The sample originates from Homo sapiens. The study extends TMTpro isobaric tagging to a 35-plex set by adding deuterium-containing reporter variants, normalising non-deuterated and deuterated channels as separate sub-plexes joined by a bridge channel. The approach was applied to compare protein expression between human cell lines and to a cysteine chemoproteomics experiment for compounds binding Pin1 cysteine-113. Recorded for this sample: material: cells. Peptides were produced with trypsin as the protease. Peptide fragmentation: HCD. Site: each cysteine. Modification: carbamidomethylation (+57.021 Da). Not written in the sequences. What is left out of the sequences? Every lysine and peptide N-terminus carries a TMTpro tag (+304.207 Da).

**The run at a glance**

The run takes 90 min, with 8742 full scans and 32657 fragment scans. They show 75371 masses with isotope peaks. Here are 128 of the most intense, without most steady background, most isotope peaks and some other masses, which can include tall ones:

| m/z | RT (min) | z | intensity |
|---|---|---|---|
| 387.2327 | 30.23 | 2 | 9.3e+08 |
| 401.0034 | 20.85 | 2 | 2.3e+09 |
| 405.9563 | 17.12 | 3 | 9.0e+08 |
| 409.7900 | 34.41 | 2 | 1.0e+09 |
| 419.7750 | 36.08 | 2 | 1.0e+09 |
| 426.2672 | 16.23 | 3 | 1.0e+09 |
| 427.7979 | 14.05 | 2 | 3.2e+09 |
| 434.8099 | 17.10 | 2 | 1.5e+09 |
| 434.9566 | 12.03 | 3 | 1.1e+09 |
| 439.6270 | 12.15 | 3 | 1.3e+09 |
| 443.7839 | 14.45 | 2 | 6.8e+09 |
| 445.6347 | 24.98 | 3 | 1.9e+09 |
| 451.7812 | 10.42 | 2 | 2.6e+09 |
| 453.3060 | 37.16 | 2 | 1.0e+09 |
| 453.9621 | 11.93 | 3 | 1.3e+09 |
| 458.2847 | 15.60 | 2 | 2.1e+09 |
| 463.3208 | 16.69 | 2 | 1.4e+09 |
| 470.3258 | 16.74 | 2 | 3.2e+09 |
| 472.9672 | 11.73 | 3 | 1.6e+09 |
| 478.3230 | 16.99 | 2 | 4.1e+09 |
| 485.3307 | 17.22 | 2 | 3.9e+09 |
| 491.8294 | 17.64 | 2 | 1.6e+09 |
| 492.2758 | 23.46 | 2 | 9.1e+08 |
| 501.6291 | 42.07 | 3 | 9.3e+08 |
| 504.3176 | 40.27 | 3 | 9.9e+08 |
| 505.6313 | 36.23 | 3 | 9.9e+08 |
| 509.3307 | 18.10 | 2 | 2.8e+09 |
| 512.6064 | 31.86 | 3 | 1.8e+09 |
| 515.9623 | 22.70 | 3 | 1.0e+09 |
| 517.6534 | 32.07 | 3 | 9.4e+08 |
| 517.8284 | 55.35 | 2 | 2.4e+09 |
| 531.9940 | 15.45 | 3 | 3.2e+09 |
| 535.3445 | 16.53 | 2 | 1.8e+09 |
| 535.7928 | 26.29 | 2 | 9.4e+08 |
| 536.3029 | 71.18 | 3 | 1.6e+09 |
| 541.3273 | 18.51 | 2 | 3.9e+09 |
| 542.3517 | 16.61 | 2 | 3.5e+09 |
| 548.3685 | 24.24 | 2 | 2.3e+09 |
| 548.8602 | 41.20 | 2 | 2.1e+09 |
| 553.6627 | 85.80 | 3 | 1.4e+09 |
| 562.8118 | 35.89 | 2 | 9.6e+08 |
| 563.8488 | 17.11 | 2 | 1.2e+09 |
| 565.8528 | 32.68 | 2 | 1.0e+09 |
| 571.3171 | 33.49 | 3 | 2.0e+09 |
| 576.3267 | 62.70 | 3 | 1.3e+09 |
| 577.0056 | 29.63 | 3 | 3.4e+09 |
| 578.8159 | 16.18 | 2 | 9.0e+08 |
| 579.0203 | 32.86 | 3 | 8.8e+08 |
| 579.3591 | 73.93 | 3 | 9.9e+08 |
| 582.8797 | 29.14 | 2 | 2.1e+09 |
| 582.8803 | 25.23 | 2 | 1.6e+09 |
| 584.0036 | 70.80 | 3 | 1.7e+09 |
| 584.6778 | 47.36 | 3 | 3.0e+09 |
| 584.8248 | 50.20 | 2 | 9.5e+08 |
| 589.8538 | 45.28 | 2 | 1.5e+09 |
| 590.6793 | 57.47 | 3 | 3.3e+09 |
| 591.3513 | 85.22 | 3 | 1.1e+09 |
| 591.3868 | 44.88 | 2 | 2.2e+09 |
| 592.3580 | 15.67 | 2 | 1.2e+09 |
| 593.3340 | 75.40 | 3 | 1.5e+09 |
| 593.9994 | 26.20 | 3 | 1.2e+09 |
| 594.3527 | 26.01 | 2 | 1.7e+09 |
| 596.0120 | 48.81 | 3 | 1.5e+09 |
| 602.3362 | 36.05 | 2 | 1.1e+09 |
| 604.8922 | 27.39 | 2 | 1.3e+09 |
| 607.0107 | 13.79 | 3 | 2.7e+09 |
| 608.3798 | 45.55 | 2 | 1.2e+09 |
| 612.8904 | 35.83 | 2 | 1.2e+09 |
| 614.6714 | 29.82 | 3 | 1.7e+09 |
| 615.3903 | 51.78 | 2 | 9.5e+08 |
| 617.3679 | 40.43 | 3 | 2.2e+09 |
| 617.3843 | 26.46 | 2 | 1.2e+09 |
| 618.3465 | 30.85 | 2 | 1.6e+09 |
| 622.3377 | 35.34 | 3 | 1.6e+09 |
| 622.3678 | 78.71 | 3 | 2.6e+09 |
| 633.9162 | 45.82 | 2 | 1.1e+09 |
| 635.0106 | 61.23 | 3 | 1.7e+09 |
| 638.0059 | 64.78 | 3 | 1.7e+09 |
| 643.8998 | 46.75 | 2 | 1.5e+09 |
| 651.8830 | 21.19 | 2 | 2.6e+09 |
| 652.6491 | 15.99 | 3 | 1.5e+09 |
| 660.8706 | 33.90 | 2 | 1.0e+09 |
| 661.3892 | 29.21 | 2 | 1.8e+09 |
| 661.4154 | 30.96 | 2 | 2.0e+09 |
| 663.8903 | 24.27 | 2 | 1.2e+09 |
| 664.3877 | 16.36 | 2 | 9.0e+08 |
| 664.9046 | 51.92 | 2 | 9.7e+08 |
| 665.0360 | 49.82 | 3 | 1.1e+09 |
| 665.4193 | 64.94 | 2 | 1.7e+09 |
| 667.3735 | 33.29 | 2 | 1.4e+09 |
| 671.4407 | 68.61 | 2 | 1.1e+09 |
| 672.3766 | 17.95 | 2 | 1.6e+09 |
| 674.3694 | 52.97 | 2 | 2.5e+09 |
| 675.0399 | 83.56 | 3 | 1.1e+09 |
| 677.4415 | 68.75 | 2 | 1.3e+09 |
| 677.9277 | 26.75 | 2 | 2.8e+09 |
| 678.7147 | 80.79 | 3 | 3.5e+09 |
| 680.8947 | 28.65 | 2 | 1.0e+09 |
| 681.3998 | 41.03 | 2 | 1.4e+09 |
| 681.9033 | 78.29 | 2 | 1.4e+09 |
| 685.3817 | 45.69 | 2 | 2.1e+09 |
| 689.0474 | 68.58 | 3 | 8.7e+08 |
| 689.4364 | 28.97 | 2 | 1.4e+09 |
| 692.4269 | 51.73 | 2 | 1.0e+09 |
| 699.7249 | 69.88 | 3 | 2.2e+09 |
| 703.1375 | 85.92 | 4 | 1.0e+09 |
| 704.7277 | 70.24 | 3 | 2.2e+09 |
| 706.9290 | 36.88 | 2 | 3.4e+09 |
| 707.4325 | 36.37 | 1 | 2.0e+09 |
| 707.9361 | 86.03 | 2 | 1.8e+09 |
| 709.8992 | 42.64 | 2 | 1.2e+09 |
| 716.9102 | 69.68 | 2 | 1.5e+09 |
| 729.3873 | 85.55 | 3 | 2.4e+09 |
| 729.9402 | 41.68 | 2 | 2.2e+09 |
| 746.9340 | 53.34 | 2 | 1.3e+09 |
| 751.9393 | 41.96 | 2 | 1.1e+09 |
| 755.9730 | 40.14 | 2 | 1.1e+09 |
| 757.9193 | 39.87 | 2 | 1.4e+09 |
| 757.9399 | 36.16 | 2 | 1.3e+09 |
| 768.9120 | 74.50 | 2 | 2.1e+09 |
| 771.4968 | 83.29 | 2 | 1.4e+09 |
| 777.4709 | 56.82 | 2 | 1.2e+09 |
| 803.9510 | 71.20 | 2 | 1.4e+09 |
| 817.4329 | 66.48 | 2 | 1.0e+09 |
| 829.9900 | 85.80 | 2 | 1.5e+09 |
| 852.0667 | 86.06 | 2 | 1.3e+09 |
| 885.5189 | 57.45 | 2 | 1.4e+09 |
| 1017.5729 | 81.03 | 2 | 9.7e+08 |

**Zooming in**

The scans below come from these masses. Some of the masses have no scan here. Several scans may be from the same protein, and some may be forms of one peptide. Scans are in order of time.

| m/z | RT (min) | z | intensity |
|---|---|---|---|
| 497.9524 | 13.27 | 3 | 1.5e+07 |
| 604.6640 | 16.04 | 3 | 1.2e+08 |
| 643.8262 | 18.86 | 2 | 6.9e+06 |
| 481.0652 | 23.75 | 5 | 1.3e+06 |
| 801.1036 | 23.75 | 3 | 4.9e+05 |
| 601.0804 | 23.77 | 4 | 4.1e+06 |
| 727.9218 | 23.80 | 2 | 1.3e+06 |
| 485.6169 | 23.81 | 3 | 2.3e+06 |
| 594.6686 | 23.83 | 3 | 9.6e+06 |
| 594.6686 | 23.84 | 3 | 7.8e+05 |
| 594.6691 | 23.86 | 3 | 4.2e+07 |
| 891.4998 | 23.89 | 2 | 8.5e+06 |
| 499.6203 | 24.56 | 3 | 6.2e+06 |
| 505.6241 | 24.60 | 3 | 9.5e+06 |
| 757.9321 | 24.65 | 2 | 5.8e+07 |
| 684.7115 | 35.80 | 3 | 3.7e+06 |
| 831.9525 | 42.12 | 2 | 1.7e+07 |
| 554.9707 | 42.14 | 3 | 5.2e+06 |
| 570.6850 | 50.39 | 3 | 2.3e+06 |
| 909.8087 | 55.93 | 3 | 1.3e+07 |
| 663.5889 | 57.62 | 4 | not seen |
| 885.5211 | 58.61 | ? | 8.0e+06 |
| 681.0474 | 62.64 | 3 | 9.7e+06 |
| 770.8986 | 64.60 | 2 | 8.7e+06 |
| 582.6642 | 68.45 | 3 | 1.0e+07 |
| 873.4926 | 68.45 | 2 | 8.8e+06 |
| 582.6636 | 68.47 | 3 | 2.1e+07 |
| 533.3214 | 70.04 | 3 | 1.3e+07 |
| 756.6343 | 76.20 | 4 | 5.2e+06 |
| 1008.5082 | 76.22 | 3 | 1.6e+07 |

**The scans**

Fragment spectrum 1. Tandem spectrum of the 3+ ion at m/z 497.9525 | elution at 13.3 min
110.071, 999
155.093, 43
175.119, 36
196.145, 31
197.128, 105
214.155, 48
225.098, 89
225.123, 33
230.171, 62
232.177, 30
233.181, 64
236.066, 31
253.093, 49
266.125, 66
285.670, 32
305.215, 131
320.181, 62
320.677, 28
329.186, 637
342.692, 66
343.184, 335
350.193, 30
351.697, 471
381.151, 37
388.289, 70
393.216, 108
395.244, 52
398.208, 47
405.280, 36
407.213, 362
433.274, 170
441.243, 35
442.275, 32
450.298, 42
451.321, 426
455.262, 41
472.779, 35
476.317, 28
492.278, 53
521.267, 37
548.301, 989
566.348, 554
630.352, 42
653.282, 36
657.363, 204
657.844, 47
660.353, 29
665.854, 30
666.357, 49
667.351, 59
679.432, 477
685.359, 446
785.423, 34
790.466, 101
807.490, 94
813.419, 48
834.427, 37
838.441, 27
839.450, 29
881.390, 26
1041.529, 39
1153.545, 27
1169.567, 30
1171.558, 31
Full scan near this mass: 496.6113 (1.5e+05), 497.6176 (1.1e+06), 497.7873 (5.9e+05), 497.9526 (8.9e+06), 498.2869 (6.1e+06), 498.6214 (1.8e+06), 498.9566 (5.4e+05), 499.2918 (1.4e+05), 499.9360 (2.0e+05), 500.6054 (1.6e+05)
Possible sequences:
- QDHQLDK - secure
Protein: Huntingtin-interacting protein 1-related protein (HIP1R, O75146)
Annotated peaks: 451.321 y1 | 566.348 y2 | 679.432 y3 | 807.490 y4 | 472.779 y5^2 | 433.274 b1 | 548.301 b2 | 685.359 b3 | 343.184 b3^2 | 813.419 b4 | 407.213 b4^2 | 1041.529 b6 | 521.267 b6^2 | 790.466 y4-17 | 395.244 y4-18^2 | 667.351 b3-18 | 398.208 b4-18^2 | 405.280 a1 | 657.363 a3 | 785.423 a4 | 492.278 precursor-17^3 | 225.098 internal DH-28 | 253.093 internal DH | 266.125 internal HQ | 381.151 internal DHQ | 110.071 Imm-H | 305.215 cleaved tag

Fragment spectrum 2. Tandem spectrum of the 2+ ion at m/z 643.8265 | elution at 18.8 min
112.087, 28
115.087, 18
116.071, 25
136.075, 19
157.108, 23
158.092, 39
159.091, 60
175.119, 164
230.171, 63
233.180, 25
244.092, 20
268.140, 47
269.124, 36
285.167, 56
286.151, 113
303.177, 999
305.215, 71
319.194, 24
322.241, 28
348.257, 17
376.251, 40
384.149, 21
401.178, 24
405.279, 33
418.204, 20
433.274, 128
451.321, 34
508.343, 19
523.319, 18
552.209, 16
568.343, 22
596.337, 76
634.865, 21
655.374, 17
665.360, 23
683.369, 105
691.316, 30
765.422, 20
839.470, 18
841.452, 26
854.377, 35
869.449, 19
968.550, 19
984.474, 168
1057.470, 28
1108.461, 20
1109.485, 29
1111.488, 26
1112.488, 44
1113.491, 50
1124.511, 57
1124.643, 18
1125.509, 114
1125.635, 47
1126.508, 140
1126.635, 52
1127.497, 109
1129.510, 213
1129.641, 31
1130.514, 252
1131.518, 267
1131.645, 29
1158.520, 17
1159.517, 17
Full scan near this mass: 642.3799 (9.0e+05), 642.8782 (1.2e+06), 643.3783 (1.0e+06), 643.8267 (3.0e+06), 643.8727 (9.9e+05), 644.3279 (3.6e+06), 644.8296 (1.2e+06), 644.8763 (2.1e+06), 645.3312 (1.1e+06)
Possible sequences:
- QYSWDQR - secure
Protein: Protein XRP2 (RP2, O75695)
Annotated peaks: 175.119 y1 | 303.177 y2 | 418.204 y3 | 691.316 y5 | 854.377 y6 | 433.274 b1 | 596.337 b2 | 683.369 b3 | 869.449 b4 | 984.474 b5 | 157.108 y1-18 | 158.092 y1-17 | 285.167 y2-18 | 286.151 y2-17 | 401.178 y3-17 | 665.360 b3-18 | 405.279 a1 | 568.343 a2 | 655.374 a3 | 841.452 a4 | 244.092 internal DQ | 552.209 internal YSWD | 112.087 Imm-R-17 | 136.075 Imm-Y | 159.091 Imm-W | 305.215 cleaved tag

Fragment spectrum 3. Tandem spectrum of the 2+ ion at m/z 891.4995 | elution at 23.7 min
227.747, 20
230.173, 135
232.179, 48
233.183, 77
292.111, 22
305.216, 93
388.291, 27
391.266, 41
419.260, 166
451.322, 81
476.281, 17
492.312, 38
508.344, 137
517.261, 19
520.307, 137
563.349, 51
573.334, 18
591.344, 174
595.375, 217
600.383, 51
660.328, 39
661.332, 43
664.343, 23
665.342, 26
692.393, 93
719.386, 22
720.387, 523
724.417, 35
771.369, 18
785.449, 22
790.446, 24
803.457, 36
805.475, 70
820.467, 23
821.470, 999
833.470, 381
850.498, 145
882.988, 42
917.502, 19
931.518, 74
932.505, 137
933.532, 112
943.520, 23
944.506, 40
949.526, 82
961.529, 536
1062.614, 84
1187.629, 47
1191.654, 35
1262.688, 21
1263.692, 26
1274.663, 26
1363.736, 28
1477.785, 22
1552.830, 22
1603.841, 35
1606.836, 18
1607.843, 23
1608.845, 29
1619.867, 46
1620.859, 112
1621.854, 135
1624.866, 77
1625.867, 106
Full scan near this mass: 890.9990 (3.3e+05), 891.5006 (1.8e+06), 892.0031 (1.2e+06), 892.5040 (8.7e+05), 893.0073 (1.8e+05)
Possible sequences:
- NTAELQPESGK - secure
Protein: Protein phosphatase 1G (PPM1G, O15355)
Annotated peaks: 451.322 y1 | 508.344 y2 | 595.375 y3 | 724.417 y4 | 821.470 y5 | 949.526 y6 | 1062.614 y7 | 1191.654 y8 | 1262.688 y9 | 1363.736 y10 | 419.260 b1 | 520.307 b2 | 591.344 b3 | 720.387 b4 | 833.470 b5 | 961.529 b6 | 1187.629 b8 | 1274.663 b9 | 803.457 y5-18 | 931.518 y6-18 | 932.505 y6-17 | 573.334 b3-18 | 943.520 b6-18 | 944.506 b6-17 | 391.266 a1 | 492.312 a2 | 563.349 a3 | 692.393 a4 | 805.475 a5 | 933.532 a6 | 882.988 precursor-17^2 | 305.216 cleaved tag | 1263.692 y9+i

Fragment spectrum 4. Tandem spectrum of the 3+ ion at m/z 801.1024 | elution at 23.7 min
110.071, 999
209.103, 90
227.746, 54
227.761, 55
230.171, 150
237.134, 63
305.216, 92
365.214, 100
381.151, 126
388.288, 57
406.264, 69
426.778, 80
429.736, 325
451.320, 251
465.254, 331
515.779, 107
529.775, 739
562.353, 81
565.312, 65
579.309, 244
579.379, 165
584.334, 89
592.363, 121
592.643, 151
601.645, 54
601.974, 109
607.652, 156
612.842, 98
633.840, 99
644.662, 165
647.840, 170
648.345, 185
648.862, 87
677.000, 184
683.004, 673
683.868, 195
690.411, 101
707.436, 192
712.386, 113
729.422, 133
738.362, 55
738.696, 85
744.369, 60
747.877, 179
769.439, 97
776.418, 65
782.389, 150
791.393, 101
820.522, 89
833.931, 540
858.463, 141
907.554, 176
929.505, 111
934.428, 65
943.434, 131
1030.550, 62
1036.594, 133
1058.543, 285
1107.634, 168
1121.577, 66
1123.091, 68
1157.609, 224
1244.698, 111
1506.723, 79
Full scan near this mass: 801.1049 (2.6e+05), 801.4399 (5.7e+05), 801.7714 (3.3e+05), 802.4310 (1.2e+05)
Possible sequences:
- TVSHEAEVHAESLQQK - secure
Protein: Golgin subfamily B member 1 (GOLGB1, Q14789)
Annotated peaks: 451.320 y1 | 579.379 y2 | 707.436 y3 | 820.522 y4 | 907.554 y5 | 1036.594 y6 | 1107.634 y7 | 1244.698 y8 | 406.264 b1 | 592.363 b3 | 729.422 b4 | 365.214 b4^2 | 858.463 b5 | 429.736 b5^2 | 929.505 b6 | 465.254 b6^2 | 1058.543 b7 | 529.775 b7^2 | 1157.609 b8 | 579.309 b8^2 | 647.840 b9^2 | 747.877 b11^2 | 791.393 b12^2 | 562.353 y2-17 | 690.411 y3-17 | 782.389 b12-18^2 | 1030.550 a7 | 209.103 internal HA | 237.134 internal VH | 110.071 Imm-H | 305.216 cleaved tag | 648.345 b9^2+i

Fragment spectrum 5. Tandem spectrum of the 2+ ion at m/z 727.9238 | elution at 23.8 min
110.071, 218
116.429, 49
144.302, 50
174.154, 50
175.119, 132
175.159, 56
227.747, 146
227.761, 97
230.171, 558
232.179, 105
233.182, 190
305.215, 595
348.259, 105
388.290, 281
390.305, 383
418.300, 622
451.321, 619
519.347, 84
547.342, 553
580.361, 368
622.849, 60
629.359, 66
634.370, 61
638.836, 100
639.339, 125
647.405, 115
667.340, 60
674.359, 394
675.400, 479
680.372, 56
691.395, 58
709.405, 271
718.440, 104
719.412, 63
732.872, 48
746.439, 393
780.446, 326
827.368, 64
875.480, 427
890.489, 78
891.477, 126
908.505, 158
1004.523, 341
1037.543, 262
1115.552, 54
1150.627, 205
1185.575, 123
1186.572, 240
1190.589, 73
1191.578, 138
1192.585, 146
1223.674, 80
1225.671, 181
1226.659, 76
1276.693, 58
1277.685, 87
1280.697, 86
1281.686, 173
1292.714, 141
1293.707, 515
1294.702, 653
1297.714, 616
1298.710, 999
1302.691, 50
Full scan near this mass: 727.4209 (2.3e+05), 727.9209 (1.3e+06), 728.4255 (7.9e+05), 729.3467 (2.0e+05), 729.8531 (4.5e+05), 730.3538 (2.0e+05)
Possible sequences:
- LEQAEEK - secure
Protein: Golgin subfamily B member 1 (GOLGB1, Q14789)
Annotated peaks: 451.321 y1 | 580.361 y2 | 709.405 y3 | 780.446 y4 | 908.505 y5 | 1037.543 y6 | 418.300 b1 | 547.342 b2 | 675.400 b3 | 746.439 b4 | 875.480 b5 | 1004.523 b6 | 691.395 y3-18 | 890.489 y5-18 | 891.477 y5-17 | 390.305 a1 | 519.347 a2 | 647.405 a3 | 718.440 a4 | 719.412 precursor-17^2 | 305.215 cleaved tag

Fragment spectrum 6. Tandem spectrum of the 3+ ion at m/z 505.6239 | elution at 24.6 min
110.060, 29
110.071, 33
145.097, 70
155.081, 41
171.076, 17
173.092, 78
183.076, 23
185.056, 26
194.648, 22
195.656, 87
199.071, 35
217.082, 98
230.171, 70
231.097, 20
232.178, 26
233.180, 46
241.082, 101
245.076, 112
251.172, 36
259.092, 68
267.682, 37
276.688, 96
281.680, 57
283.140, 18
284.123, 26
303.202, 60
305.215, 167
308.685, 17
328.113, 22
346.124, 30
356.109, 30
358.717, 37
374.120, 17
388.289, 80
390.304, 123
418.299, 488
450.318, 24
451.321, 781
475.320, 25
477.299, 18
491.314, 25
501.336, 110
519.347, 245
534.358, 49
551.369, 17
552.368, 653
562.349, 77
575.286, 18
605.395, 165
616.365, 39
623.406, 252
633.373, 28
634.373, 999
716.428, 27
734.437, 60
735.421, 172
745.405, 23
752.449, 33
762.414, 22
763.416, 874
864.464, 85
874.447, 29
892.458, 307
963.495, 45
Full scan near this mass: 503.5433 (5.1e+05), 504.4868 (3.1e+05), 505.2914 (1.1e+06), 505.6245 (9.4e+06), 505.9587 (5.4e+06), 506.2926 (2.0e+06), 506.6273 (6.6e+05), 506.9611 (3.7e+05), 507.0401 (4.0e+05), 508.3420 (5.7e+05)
Possible sequences:
- ITDEEATK - secure
Protein: ATP-dependent 6-phosphofructokinase, muscle type (PFKM, P08237)
Annotated peaks: 451.321 y1 | 552.368 y2 | 276.688 y2^2 | 623.406 y3 | 752.449 y4 | 418.299 b1 | 519.347 b2 | 634.373 b3 | 763.416 b4 | 892.458 b5 | 963.495 b6 | 534.358 y2-18 | 267.682 y2-18^2 | 605.395 y3-18 | 303.202 y3-18^2 | 734.437 y4-18 | 735.421 y4-17 | 864.464 y5-17 | 501.336 b2-18 | 616.365 b3-18 | 745.405 b4-18 | 874.447 b5-18 | 390.304 a1 | 145.097 internal AT-28 | 155.081 internal AT-18 | 173.092 internal AT | 199.071 internal TD-18 | 217.082 internal TD | 231.097 internal EE-28 | 241.082 internal EE-18 | 245.076 internal DE | 259.092 internal EE | 328.113 internal TDE-18 | 346.124 internal TDE | 356.109 internal DEE-18 | 374.120 internal DEE | 305.215 cleaved tag

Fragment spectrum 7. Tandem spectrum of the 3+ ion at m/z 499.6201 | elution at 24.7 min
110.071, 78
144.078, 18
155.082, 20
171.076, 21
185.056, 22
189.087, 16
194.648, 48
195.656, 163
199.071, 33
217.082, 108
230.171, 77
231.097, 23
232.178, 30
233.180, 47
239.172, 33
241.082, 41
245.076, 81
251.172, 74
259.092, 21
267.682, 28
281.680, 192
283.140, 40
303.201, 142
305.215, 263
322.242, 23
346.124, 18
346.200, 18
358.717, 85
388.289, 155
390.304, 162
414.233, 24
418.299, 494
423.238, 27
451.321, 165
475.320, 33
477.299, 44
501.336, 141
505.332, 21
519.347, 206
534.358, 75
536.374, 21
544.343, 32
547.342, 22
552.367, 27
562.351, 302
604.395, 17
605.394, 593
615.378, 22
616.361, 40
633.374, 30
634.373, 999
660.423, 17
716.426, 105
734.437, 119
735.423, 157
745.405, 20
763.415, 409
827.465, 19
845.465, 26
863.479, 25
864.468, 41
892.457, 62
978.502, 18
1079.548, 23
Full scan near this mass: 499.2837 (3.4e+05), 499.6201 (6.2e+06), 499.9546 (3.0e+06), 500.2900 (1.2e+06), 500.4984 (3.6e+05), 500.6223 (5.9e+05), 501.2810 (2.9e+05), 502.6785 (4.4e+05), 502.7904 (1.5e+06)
Against scan 6, this peptide measures about 18.01 Da lighter. Recurring here: scan 6's b1, b2, b3, b4, b5 and y1. Moved by the same mass, divided by the ion's charge: that scan's y2 to 534.358, y2^2 to 267.682, y3 to 605.394, y4 to 734.437.
Possible sequences:
- ITDEEAT(-h2o)K - probable
Protein: ATP-dependent 6-phosphofructokinase, muscle type (PFKM, P08237)
Annotated peaks: 451.321 y1 | 534.358 y2 | 267.682 y2^2 | 605.394 y3 | 303.201 y3^2 | 734.437 y4 | 863.479 y5 | 978.502 y6 | 1079.548 y7 | 418.299 b1 | 519.347 b2 | 634.373 b3 | 763.415 b4 | 892.457 b5 | 716.426 y4-18 | 358.717 y4-18^2 | 845.465 y5-18 | 423.238 y5-18^2 | 501.336 b2-18 | 616.361 b3-18 | 745.405 b4-18 | 390.304 a1 | 735.423 a4 | 864.468 a5 | 155.082 internal AT(-h2o) | 189.087 internal TD-28 | 199.071 internal TD-18 | 217.082 internal TD | 231.097 internal EE-28 | 241.082 internal EE-18 | 245.076 internal DE | 259.092 internal EE | 346.124 internal TDE | 305.215 cleaved tag

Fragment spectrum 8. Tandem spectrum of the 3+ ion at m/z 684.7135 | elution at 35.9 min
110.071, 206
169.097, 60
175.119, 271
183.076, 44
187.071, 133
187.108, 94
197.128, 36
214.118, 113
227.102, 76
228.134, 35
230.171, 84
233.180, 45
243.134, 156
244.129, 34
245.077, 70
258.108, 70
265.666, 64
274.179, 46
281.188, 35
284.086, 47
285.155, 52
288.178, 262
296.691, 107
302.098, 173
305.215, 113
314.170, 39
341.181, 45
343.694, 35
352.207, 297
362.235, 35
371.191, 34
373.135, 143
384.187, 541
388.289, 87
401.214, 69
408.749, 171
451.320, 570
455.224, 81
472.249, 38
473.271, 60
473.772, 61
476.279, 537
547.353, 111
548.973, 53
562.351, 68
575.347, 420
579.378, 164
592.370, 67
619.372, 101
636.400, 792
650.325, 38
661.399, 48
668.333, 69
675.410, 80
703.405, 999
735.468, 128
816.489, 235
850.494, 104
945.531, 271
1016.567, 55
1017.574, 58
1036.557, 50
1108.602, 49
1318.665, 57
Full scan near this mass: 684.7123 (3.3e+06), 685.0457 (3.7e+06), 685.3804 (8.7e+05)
Possible sequences:
- GNVQLEAGEDVGQK - secure
Protein: Inositol-trisphosphate 3-kinase A (ITPKA, P23677)
Annotated peaks: 451.320 y1 | 579.378 y2 | 636.400 y3 | 735.468 y4 | 850.494 y5 | 1036.557 y7 | 362.235 b1 | 476.279 b2 | 575.347 b3 | 703.405 b4 | 816.489 b5 | 945.531 b6 | 1016.567 b7 | 562.351 y2-17 | 619.372 y3-17 | 547.353 a3 | 675.410 a4 | 187.071 internal GE | 214.118 internal NV | 228.134 internal VQ | 243.134 internal LE | 245.077 internal ED | 258.108 internal EAG | 284.086 internal GED-18 | 285.155 internal VGQ | 302.098 internal GED | 314.170 internal LEA | 371.191 internal QLE | 373.135 internal AGED | 305.215 cleaved tag | 1017.574 b7+i

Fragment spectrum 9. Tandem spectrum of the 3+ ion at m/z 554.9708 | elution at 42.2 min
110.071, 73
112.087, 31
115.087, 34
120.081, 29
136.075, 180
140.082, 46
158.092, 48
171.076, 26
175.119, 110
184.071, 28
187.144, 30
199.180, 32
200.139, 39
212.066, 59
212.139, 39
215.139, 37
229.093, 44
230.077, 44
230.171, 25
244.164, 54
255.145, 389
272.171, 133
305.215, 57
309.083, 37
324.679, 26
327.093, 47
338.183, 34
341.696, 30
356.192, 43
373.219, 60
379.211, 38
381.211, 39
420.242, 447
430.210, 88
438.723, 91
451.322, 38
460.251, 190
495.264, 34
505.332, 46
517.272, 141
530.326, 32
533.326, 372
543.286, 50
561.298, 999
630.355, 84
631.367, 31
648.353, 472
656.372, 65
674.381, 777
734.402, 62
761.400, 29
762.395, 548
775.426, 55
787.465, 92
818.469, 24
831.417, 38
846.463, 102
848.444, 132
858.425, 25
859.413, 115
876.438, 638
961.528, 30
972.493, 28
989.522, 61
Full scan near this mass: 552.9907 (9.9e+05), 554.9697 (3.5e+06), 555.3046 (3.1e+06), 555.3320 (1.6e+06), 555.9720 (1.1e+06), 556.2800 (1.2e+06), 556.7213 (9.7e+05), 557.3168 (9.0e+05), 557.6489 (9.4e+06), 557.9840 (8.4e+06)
Possible sequences:
- DIDNNLITSTPR - secure
Protein: CTD small phosphatase-like protein 2 (CTDSPL2, Q05D32)
Annotated peaks: 175.119 y1 | 272.171 y2 | 373.219 y3 | 460.251 y4 | 561.298 y5 | 674.381 y6 | 787.465 y7 | 420.242 b1 | 533.326 b2 | 648.353 b3 | 762.395 b4 | 876.438 b5 | 989.522 b6 | 158.092 y1-17 | 255.145 y2-17 | 356.192 y3-17 | 543.286 y5-18 | 656.372 y6-18 | 858.425 b5-18 | 859.413 b5-17 | 972.493 b6-17 | 505.332 a2 | 734.402 a4 | 848.444 a5 | 961.528 a6 | 187.144 internal IT-28 | 215.139 internal IT | 229.093 internal NN | 230.077 internal DN | 112.087 Imm-R-17 | 305.215 cleaved tag

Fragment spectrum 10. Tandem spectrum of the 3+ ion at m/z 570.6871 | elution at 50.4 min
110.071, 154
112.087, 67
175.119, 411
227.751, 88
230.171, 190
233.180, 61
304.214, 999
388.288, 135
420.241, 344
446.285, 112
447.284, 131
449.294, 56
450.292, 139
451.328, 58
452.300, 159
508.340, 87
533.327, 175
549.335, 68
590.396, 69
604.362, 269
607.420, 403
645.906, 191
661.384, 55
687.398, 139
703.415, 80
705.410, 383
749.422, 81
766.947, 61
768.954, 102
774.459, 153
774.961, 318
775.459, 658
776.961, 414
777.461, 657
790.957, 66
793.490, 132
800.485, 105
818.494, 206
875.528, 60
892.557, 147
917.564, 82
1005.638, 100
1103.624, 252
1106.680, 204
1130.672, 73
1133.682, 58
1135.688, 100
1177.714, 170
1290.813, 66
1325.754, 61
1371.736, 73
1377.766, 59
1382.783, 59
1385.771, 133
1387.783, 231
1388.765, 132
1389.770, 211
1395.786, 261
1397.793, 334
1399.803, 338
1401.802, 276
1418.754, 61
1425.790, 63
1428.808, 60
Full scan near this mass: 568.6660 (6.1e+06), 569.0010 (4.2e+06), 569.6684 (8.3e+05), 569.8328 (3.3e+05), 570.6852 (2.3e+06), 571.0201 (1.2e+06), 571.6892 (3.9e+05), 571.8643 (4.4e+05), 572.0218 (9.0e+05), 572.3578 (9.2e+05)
Possible sequences:
- DLQIESLKR - probable
Protein: Huntingtin-interacting protein 1-related protein (HIP1R, O75146)
Annotated peaks: 175.119 y1 | 607.420 y2 | 304.214 y2^2 | 1177.714 y7 | 1290.813 y8 | 645.906 y8^2 | 420.241 b1 | 533.327 b2 | 661.384 b3 | 1103.624 b7 | 590.396 y2-17 | 112.087 Imm-R-17

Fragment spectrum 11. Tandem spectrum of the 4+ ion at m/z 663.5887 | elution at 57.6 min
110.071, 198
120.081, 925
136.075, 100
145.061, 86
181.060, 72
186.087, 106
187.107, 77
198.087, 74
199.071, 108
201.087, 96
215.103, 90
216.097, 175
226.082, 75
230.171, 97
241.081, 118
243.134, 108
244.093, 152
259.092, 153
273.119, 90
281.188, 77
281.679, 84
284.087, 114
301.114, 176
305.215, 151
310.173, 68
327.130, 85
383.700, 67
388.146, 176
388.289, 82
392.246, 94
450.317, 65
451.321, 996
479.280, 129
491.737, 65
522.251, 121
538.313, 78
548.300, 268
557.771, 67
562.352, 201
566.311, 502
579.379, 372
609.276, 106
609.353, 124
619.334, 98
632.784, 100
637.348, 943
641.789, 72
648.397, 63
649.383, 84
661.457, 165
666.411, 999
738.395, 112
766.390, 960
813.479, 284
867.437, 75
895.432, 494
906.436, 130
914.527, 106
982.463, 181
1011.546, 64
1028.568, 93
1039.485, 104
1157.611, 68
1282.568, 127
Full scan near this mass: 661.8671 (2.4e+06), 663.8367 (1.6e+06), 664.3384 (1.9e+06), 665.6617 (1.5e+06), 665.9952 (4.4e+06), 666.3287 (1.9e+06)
Possible sequences:
- SSSAEESGQDVLENTFSQK - secure
Protein: Golgin subfamily B member 1 (GOLGB1, Q14789)
Annotated peaks: 451.321 y1 | 579.379 y2 | 666.411 y3 | 813.479 y4 | 914.527 y5 | 1028.568 y6 | 1157.611 y7 | 392.246 b1 | 479.280 b2 | 566.311 b3 | 637.348 b4 | 766.390 b5 | 895.432 b6 | 982.463 b7 | 1039.485 b8 | 1282.568 b10 | 562.352 y2-17 | 281.679 y2-17^2 | 648.397 y3-18 | 649.383 y3-17 | 1011.546 y6-17 | 548.300 b3-18 | 619.334 b4-18 | 538.313 a3 | 609.353 a4 | 738.395 a5 | 867.437 a6 | 145.061 internal SG | 186.087 internal GQ | 187.107 internal DV-28 | 198.087 internal NT-18 | 201.087 internal AE | 215.103 internal DV | 216.097 internal NT | 241.081 internal EE-18 | 243.134 internal LE | 244.093 internal QD | 259.092 internal EE | 273.119 internal SGQ | 301.114 internal GQD | 388.146 internal SGQD | 120.081 Imm-F | 305.215 cleaved tag

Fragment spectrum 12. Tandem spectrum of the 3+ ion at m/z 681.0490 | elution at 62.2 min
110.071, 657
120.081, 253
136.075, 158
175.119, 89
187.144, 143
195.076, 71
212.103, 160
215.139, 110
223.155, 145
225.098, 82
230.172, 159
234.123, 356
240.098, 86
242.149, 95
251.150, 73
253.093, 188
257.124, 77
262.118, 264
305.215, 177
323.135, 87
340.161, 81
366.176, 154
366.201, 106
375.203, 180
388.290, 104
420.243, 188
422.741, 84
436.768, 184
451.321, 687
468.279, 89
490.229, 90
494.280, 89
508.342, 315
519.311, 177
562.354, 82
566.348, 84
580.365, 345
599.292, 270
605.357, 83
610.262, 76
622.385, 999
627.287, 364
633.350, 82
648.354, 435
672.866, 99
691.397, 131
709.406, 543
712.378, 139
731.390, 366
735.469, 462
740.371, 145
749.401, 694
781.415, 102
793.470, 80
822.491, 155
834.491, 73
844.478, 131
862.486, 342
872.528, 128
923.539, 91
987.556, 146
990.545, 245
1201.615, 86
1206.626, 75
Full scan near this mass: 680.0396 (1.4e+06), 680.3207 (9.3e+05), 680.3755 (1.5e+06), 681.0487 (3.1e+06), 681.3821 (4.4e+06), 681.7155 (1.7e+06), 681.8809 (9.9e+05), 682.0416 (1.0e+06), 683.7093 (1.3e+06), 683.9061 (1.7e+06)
Possible sequences:
- DVETLQQTIEEK - secure
Protein: Golgin subfamily B member 1 (GOLGB1, Q14789)
Annotated peaks: 451.321 y1 | 580.365 y2 | 709.406 y3 | 822.491 y4 | 923.539 y5 | 420.243 b1 | 519.311 b2 | 648.354 b3 | 749.401 b4 | 862.486 b5 | 990.545 b6 | 562.354 y2-18 | 691.397 y3-18 | 731.390 b4-18 | 844.478 b5-18 | 834.491 a5 | 305.215 cleaved tag

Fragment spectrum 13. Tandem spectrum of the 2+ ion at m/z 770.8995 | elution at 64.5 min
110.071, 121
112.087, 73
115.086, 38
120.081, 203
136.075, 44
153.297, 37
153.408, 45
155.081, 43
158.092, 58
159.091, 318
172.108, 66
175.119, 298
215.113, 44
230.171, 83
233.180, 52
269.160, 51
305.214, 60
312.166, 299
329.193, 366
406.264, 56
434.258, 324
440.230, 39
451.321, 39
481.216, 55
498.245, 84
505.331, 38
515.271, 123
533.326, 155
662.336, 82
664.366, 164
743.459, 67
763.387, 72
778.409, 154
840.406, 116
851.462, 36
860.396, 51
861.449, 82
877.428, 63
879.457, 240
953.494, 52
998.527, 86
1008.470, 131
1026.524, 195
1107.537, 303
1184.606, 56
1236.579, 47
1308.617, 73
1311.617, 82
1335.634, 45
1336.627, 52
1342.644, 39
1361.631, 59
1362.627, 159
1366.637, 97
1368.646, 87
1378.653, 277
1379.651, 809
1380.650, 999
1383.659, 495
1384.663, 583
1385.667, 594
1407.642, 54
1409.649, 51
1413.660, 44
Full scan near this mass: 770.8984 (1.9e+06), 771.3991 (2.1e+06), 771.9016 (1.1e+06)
Possible sequences:
- EVMNTFWPGR - secure
Protein: Sacsin (SACS, Q9NZJ4)
Annotated peaks: 175.119 y1 | 329.193 y3 | 515.271 y4 | 662.336 y5 | 763.387 y6 | 877.428 y7 | 1008.470 y8 | 1107.537 y9 | 434.258 b1 | 533.326 b2 | 664.366 b3 | 778.409 b4 | 879.457 b5 | 1026.524 b6 | 158.092 y1-17 | 215.113 y2-17 | 312.166 y3-17 | 498.245 y4-17 | 860.396 y7-17 | 861.449 b5-18 | 406.264 a1 | 505.331 a2 | 851.462 a5 | 998.527 a6 | 112.087 Imm-R-17 | 120.081 Imm-F | 159.091 Imm-W | 305.214 cleaved tag

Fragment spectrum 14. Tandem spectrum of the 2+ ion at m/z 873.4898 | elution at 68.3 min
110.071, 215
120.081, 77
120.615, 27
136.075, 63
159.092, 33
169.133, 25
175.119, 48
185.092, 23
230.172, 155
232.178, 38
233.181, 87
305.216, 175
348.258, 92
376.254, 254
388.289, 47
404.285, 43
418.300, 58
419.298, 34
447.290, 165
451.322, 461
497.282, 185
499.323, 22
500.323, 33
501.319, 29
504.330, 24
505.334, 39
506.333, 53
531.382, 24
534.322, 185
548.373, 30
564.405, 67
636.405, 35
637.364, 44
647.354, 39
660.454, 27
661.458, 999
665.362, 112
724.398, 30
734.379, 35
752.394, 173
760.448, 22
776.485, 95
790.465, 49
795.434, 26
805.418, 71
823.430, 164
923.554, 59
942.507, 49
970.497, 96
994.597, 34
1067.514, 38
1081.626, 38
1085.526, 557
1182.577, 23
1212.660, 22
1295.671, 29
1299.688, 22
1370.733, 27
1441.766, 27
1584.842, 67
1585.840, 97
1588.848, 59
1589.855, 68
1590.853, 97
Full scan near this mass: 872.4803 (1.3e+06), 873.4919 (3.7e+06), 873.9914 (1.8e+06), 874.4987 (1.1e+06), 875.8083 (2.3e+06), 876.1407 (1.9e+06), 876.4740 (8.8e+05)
Possible sequences:
- AASMSAFDPLK - secure
Protein: Protein TFG (TFG, Q92734)
Annotated peaks: 451.322 y1 | 564.405 y2 | 661.458 y3 | 776.485 y4 | 923.554 y5 | 994.597 y6 | 1081.626 y7 | 1212.660 y8 | 1299.688 y9 | 1370.733 y10 | 376.254 b1 | 447.290 b2 | 534.322 b3 | 665.362 b4 | 752.394 b5 | 823.430 b6 | 970.497 b7 | 1085.526 b8 | 1182.577 b9 | 1295.671 b10 | 647.354 b4-18 | 734.379 b5-18 | 805.418 b6-18 | 1067.514 b8-18 | 348.258 a1 | 419.298 a2 | 506.333 a3 | 637.364 a4 | 724.398 a5 | 795.434 a6 | 942.507 a7 | 120.081 Imm-F | 305.216 cleaved tag

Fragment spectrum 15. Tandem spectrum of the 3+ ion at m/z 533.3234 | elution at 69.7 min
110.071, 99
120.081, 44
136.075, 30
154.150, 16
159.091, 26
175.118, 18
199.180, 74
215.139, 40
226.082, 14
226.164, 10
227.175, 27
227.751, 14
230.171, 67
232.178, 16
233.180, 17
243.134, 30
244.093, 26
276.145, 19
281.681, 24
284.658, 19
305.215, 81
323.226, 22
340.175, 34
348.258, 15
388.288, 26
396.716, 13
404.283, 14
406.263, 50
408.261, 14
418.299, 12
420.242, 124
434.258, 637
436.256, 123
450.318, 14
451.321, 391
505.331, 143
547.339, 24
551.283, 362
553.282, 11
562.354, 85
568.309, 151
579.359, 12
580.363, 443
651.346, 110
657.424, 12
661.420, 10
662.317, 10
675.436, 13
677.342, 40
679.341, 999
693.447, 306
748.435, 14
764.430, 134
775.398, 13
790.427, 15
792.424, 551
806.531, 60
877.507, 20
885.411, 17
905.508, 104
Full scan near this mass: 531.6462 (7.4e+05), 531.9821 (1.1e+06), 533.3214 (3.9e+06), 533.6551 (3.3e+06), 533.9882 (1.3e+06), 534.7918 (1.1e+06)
Possible sequences:
- MDQLLLEK - secure
Protein: Golgin subfamily B member 1 (GOLGB1, Q14789)
Annotated peaks: 451.321 y1 | 226.164 y1^2 | 580.363 y2 | 693.447 y3 | 806.531 y4 | 436.256 b1 | 551.283 b2 | 679.341 b3 | 792.424 b4 | 905.508 b5 | 562.354 y2-18 | 281.681 y2-18^2 | 675.436 y3-18 | 662.317 b3-17 | 775.398 b4-17 | 408.261 a1 | 651.346 a3 | 764.430 a4 | 199.180 internal LL-28 | 215.139 internal LE-28 | 227.175 internal LL | 243.134 internal LE | 244.093 internal DQ | 305.215 cleaved tag

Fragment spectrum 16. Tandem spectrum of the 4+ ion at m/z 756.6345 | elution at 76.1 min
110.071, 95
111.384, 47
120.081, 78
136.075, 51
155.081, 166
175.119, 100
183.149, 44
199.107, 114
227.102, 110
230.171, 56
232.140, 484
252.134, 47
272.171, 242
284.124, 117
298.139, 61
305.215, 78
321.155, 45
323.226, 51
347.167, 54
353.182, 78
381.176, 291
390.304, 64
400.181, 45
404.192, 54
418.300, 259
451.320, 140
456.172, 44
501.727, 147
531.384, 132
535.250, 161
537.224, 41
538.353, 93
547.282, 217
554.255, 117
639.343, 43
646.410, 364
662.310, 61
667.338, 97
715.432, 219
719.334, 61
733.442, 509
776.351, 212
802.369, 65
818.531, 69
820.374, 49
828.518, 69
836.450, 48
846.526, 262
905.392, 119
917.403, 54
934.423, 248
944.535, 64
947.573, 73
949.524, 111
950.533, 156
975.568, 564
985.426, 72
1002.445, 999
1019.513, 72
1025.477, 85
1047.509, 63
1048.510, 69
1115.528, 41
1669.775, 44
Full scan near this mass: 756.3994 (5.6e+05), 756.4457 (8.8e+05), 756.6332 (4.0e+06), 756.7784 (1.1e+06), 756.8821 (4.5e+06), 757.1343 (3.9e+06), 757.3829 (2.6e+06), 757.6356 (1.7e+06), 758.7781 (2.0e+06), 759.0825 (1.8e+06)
Possible sequences:
- LLDSLEPPGEPGPSTNIPENDTVDGR - secure
Protein: Protein TFG (TFG, Q92734)
Annotated peaks: 175.119 y1 | 232.140 y2 | 347.167 y3 | 547.282 y5 | 662.310 y6 | 776.351 y7 | 905.392 y8 | 1002.445 y9 | 501.727 y9^2 | 1115.528 y10 | 418.300 b1 | 531.384 b2 | 646.410 b3 | 733.442 b4 | 846.526 b5 | 975.568 b6 | 985.426 y9-17 | 715.432 b4-18 | 828.518 b5-18 | 390.304 a1 | 818.531 a5 | 947.573 a6 | 155.081 internal PG | 199.107 internal EP-28 | 227.102 internal EP | 252.134 internal PPG | 284.124 internal PGE | 381.176 internal EPPG | 400.181 internal PSTN | 456.172 internal PEND | 535.250 internal PPGEPG | 554.255 internal PGPSTN | 305.215 cleaved tag

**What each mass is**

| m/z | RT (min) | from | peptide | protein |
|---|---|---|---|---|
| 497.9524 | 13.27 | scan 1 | QDHQLDK | HIP1R |
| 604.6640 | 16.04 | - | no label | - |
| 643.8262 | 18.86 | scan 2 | QYSWDQR | RP2 |
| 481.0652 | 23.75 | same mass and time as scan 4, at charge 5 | TVSHEAEVHAESLQQK | GOLGB1 |
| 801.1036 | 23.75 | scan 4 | TVSHEAEVHAESLQQK | GOLGB1 |
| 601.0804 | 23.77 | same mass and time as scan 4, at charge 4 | TVSHEAEVHAESLQQK | GOLGB1 |
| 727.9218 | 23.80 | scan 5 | LEQAEEK | GOLGB1 |
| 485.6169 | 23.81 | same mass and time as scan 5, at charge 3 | LEQAEEK | GOLGB1 |
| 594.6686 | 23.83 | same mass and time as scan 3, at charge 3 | NTAELQPESGK | PPM1G |
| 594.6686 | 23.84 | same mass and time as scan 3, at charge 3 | NTAELQPESGK | PPM1G |
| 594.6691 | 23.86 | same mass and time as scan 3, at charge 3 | NTAELQPESGK | PPM1G |
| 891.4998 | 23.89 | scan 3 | NTAELQPESGK | PPM1G |
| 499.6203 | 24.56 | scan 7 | ITDEEAT(-h2o)K | PFKM |
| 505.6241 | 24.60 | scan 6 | ITDEEATK | PFKM |
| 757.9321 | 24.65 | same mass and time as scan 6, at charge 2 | ITDEEATK | PFKM |
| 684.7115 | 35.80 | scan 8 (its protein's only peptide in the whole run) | GNVQLEAGEDVGQK | ITPKA (rests on one peptide) |
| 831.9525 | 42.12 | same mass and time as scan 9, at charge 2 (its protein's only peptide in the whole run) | DIDNNLITSTPR | CTDSPL2 (rests on one peptide) |
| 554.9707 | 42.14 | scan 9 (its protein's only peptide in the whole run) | DIDNNLITSTPR | CTDSPL2 (rests on one peptide) |
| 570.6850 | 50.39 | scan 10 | DLQIESLKR | HIP1R |
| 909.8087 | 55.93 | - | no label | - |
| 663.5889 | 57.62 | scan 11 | SSSAEESGQDVLENTFSQK | GOLGB1 |
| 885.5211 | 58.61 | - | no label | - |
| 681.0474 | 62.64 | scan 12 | DVETLQQTIEEK | GOLGB1 |
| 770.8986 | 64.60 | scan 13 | EVMNTFWPGR | SACS |
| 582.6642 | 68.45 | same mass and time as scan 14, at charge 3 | AASMSAFDPLK | TFG |
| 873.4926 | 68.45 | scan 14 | AASMSAFDPLK | TFG |
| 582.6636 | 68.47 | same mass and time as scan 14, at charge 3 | AASMSAFDPLK | TFG |
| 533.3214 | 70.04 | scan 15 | MDQLLLEK | GOLGB1 |
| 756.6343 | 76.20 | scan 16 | LLDSLEPPGEPGPSTNIPENDTVDGR | TFG |
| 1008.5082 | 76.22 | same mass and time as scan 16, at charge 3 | LLDSLEPPGEPGPSTNIPENDTVDGR | TFG |

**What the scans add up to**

- Scans 1 and 10: 2 peptides of Huntingtin-interacting protein 1-related protein (HIP1R, O75146). These scans cover residues 353-361 and 1050-1056 of its 1068 residues.
- Scans 4, 5, 11, 12 and 15: 5 peptides of Golgin subfamily B member 1 (GOLGB1, Q14789). These scans cover residues 537-555, 878-885, 888-899, 1358-1373 and 2127-2133 of its 3259 residues.
- Scans 14 and 16: 2 peptides of Protein TFG (TFG, Q92734). These scans cover residues 119-144 and 162-172 of its 400 residues.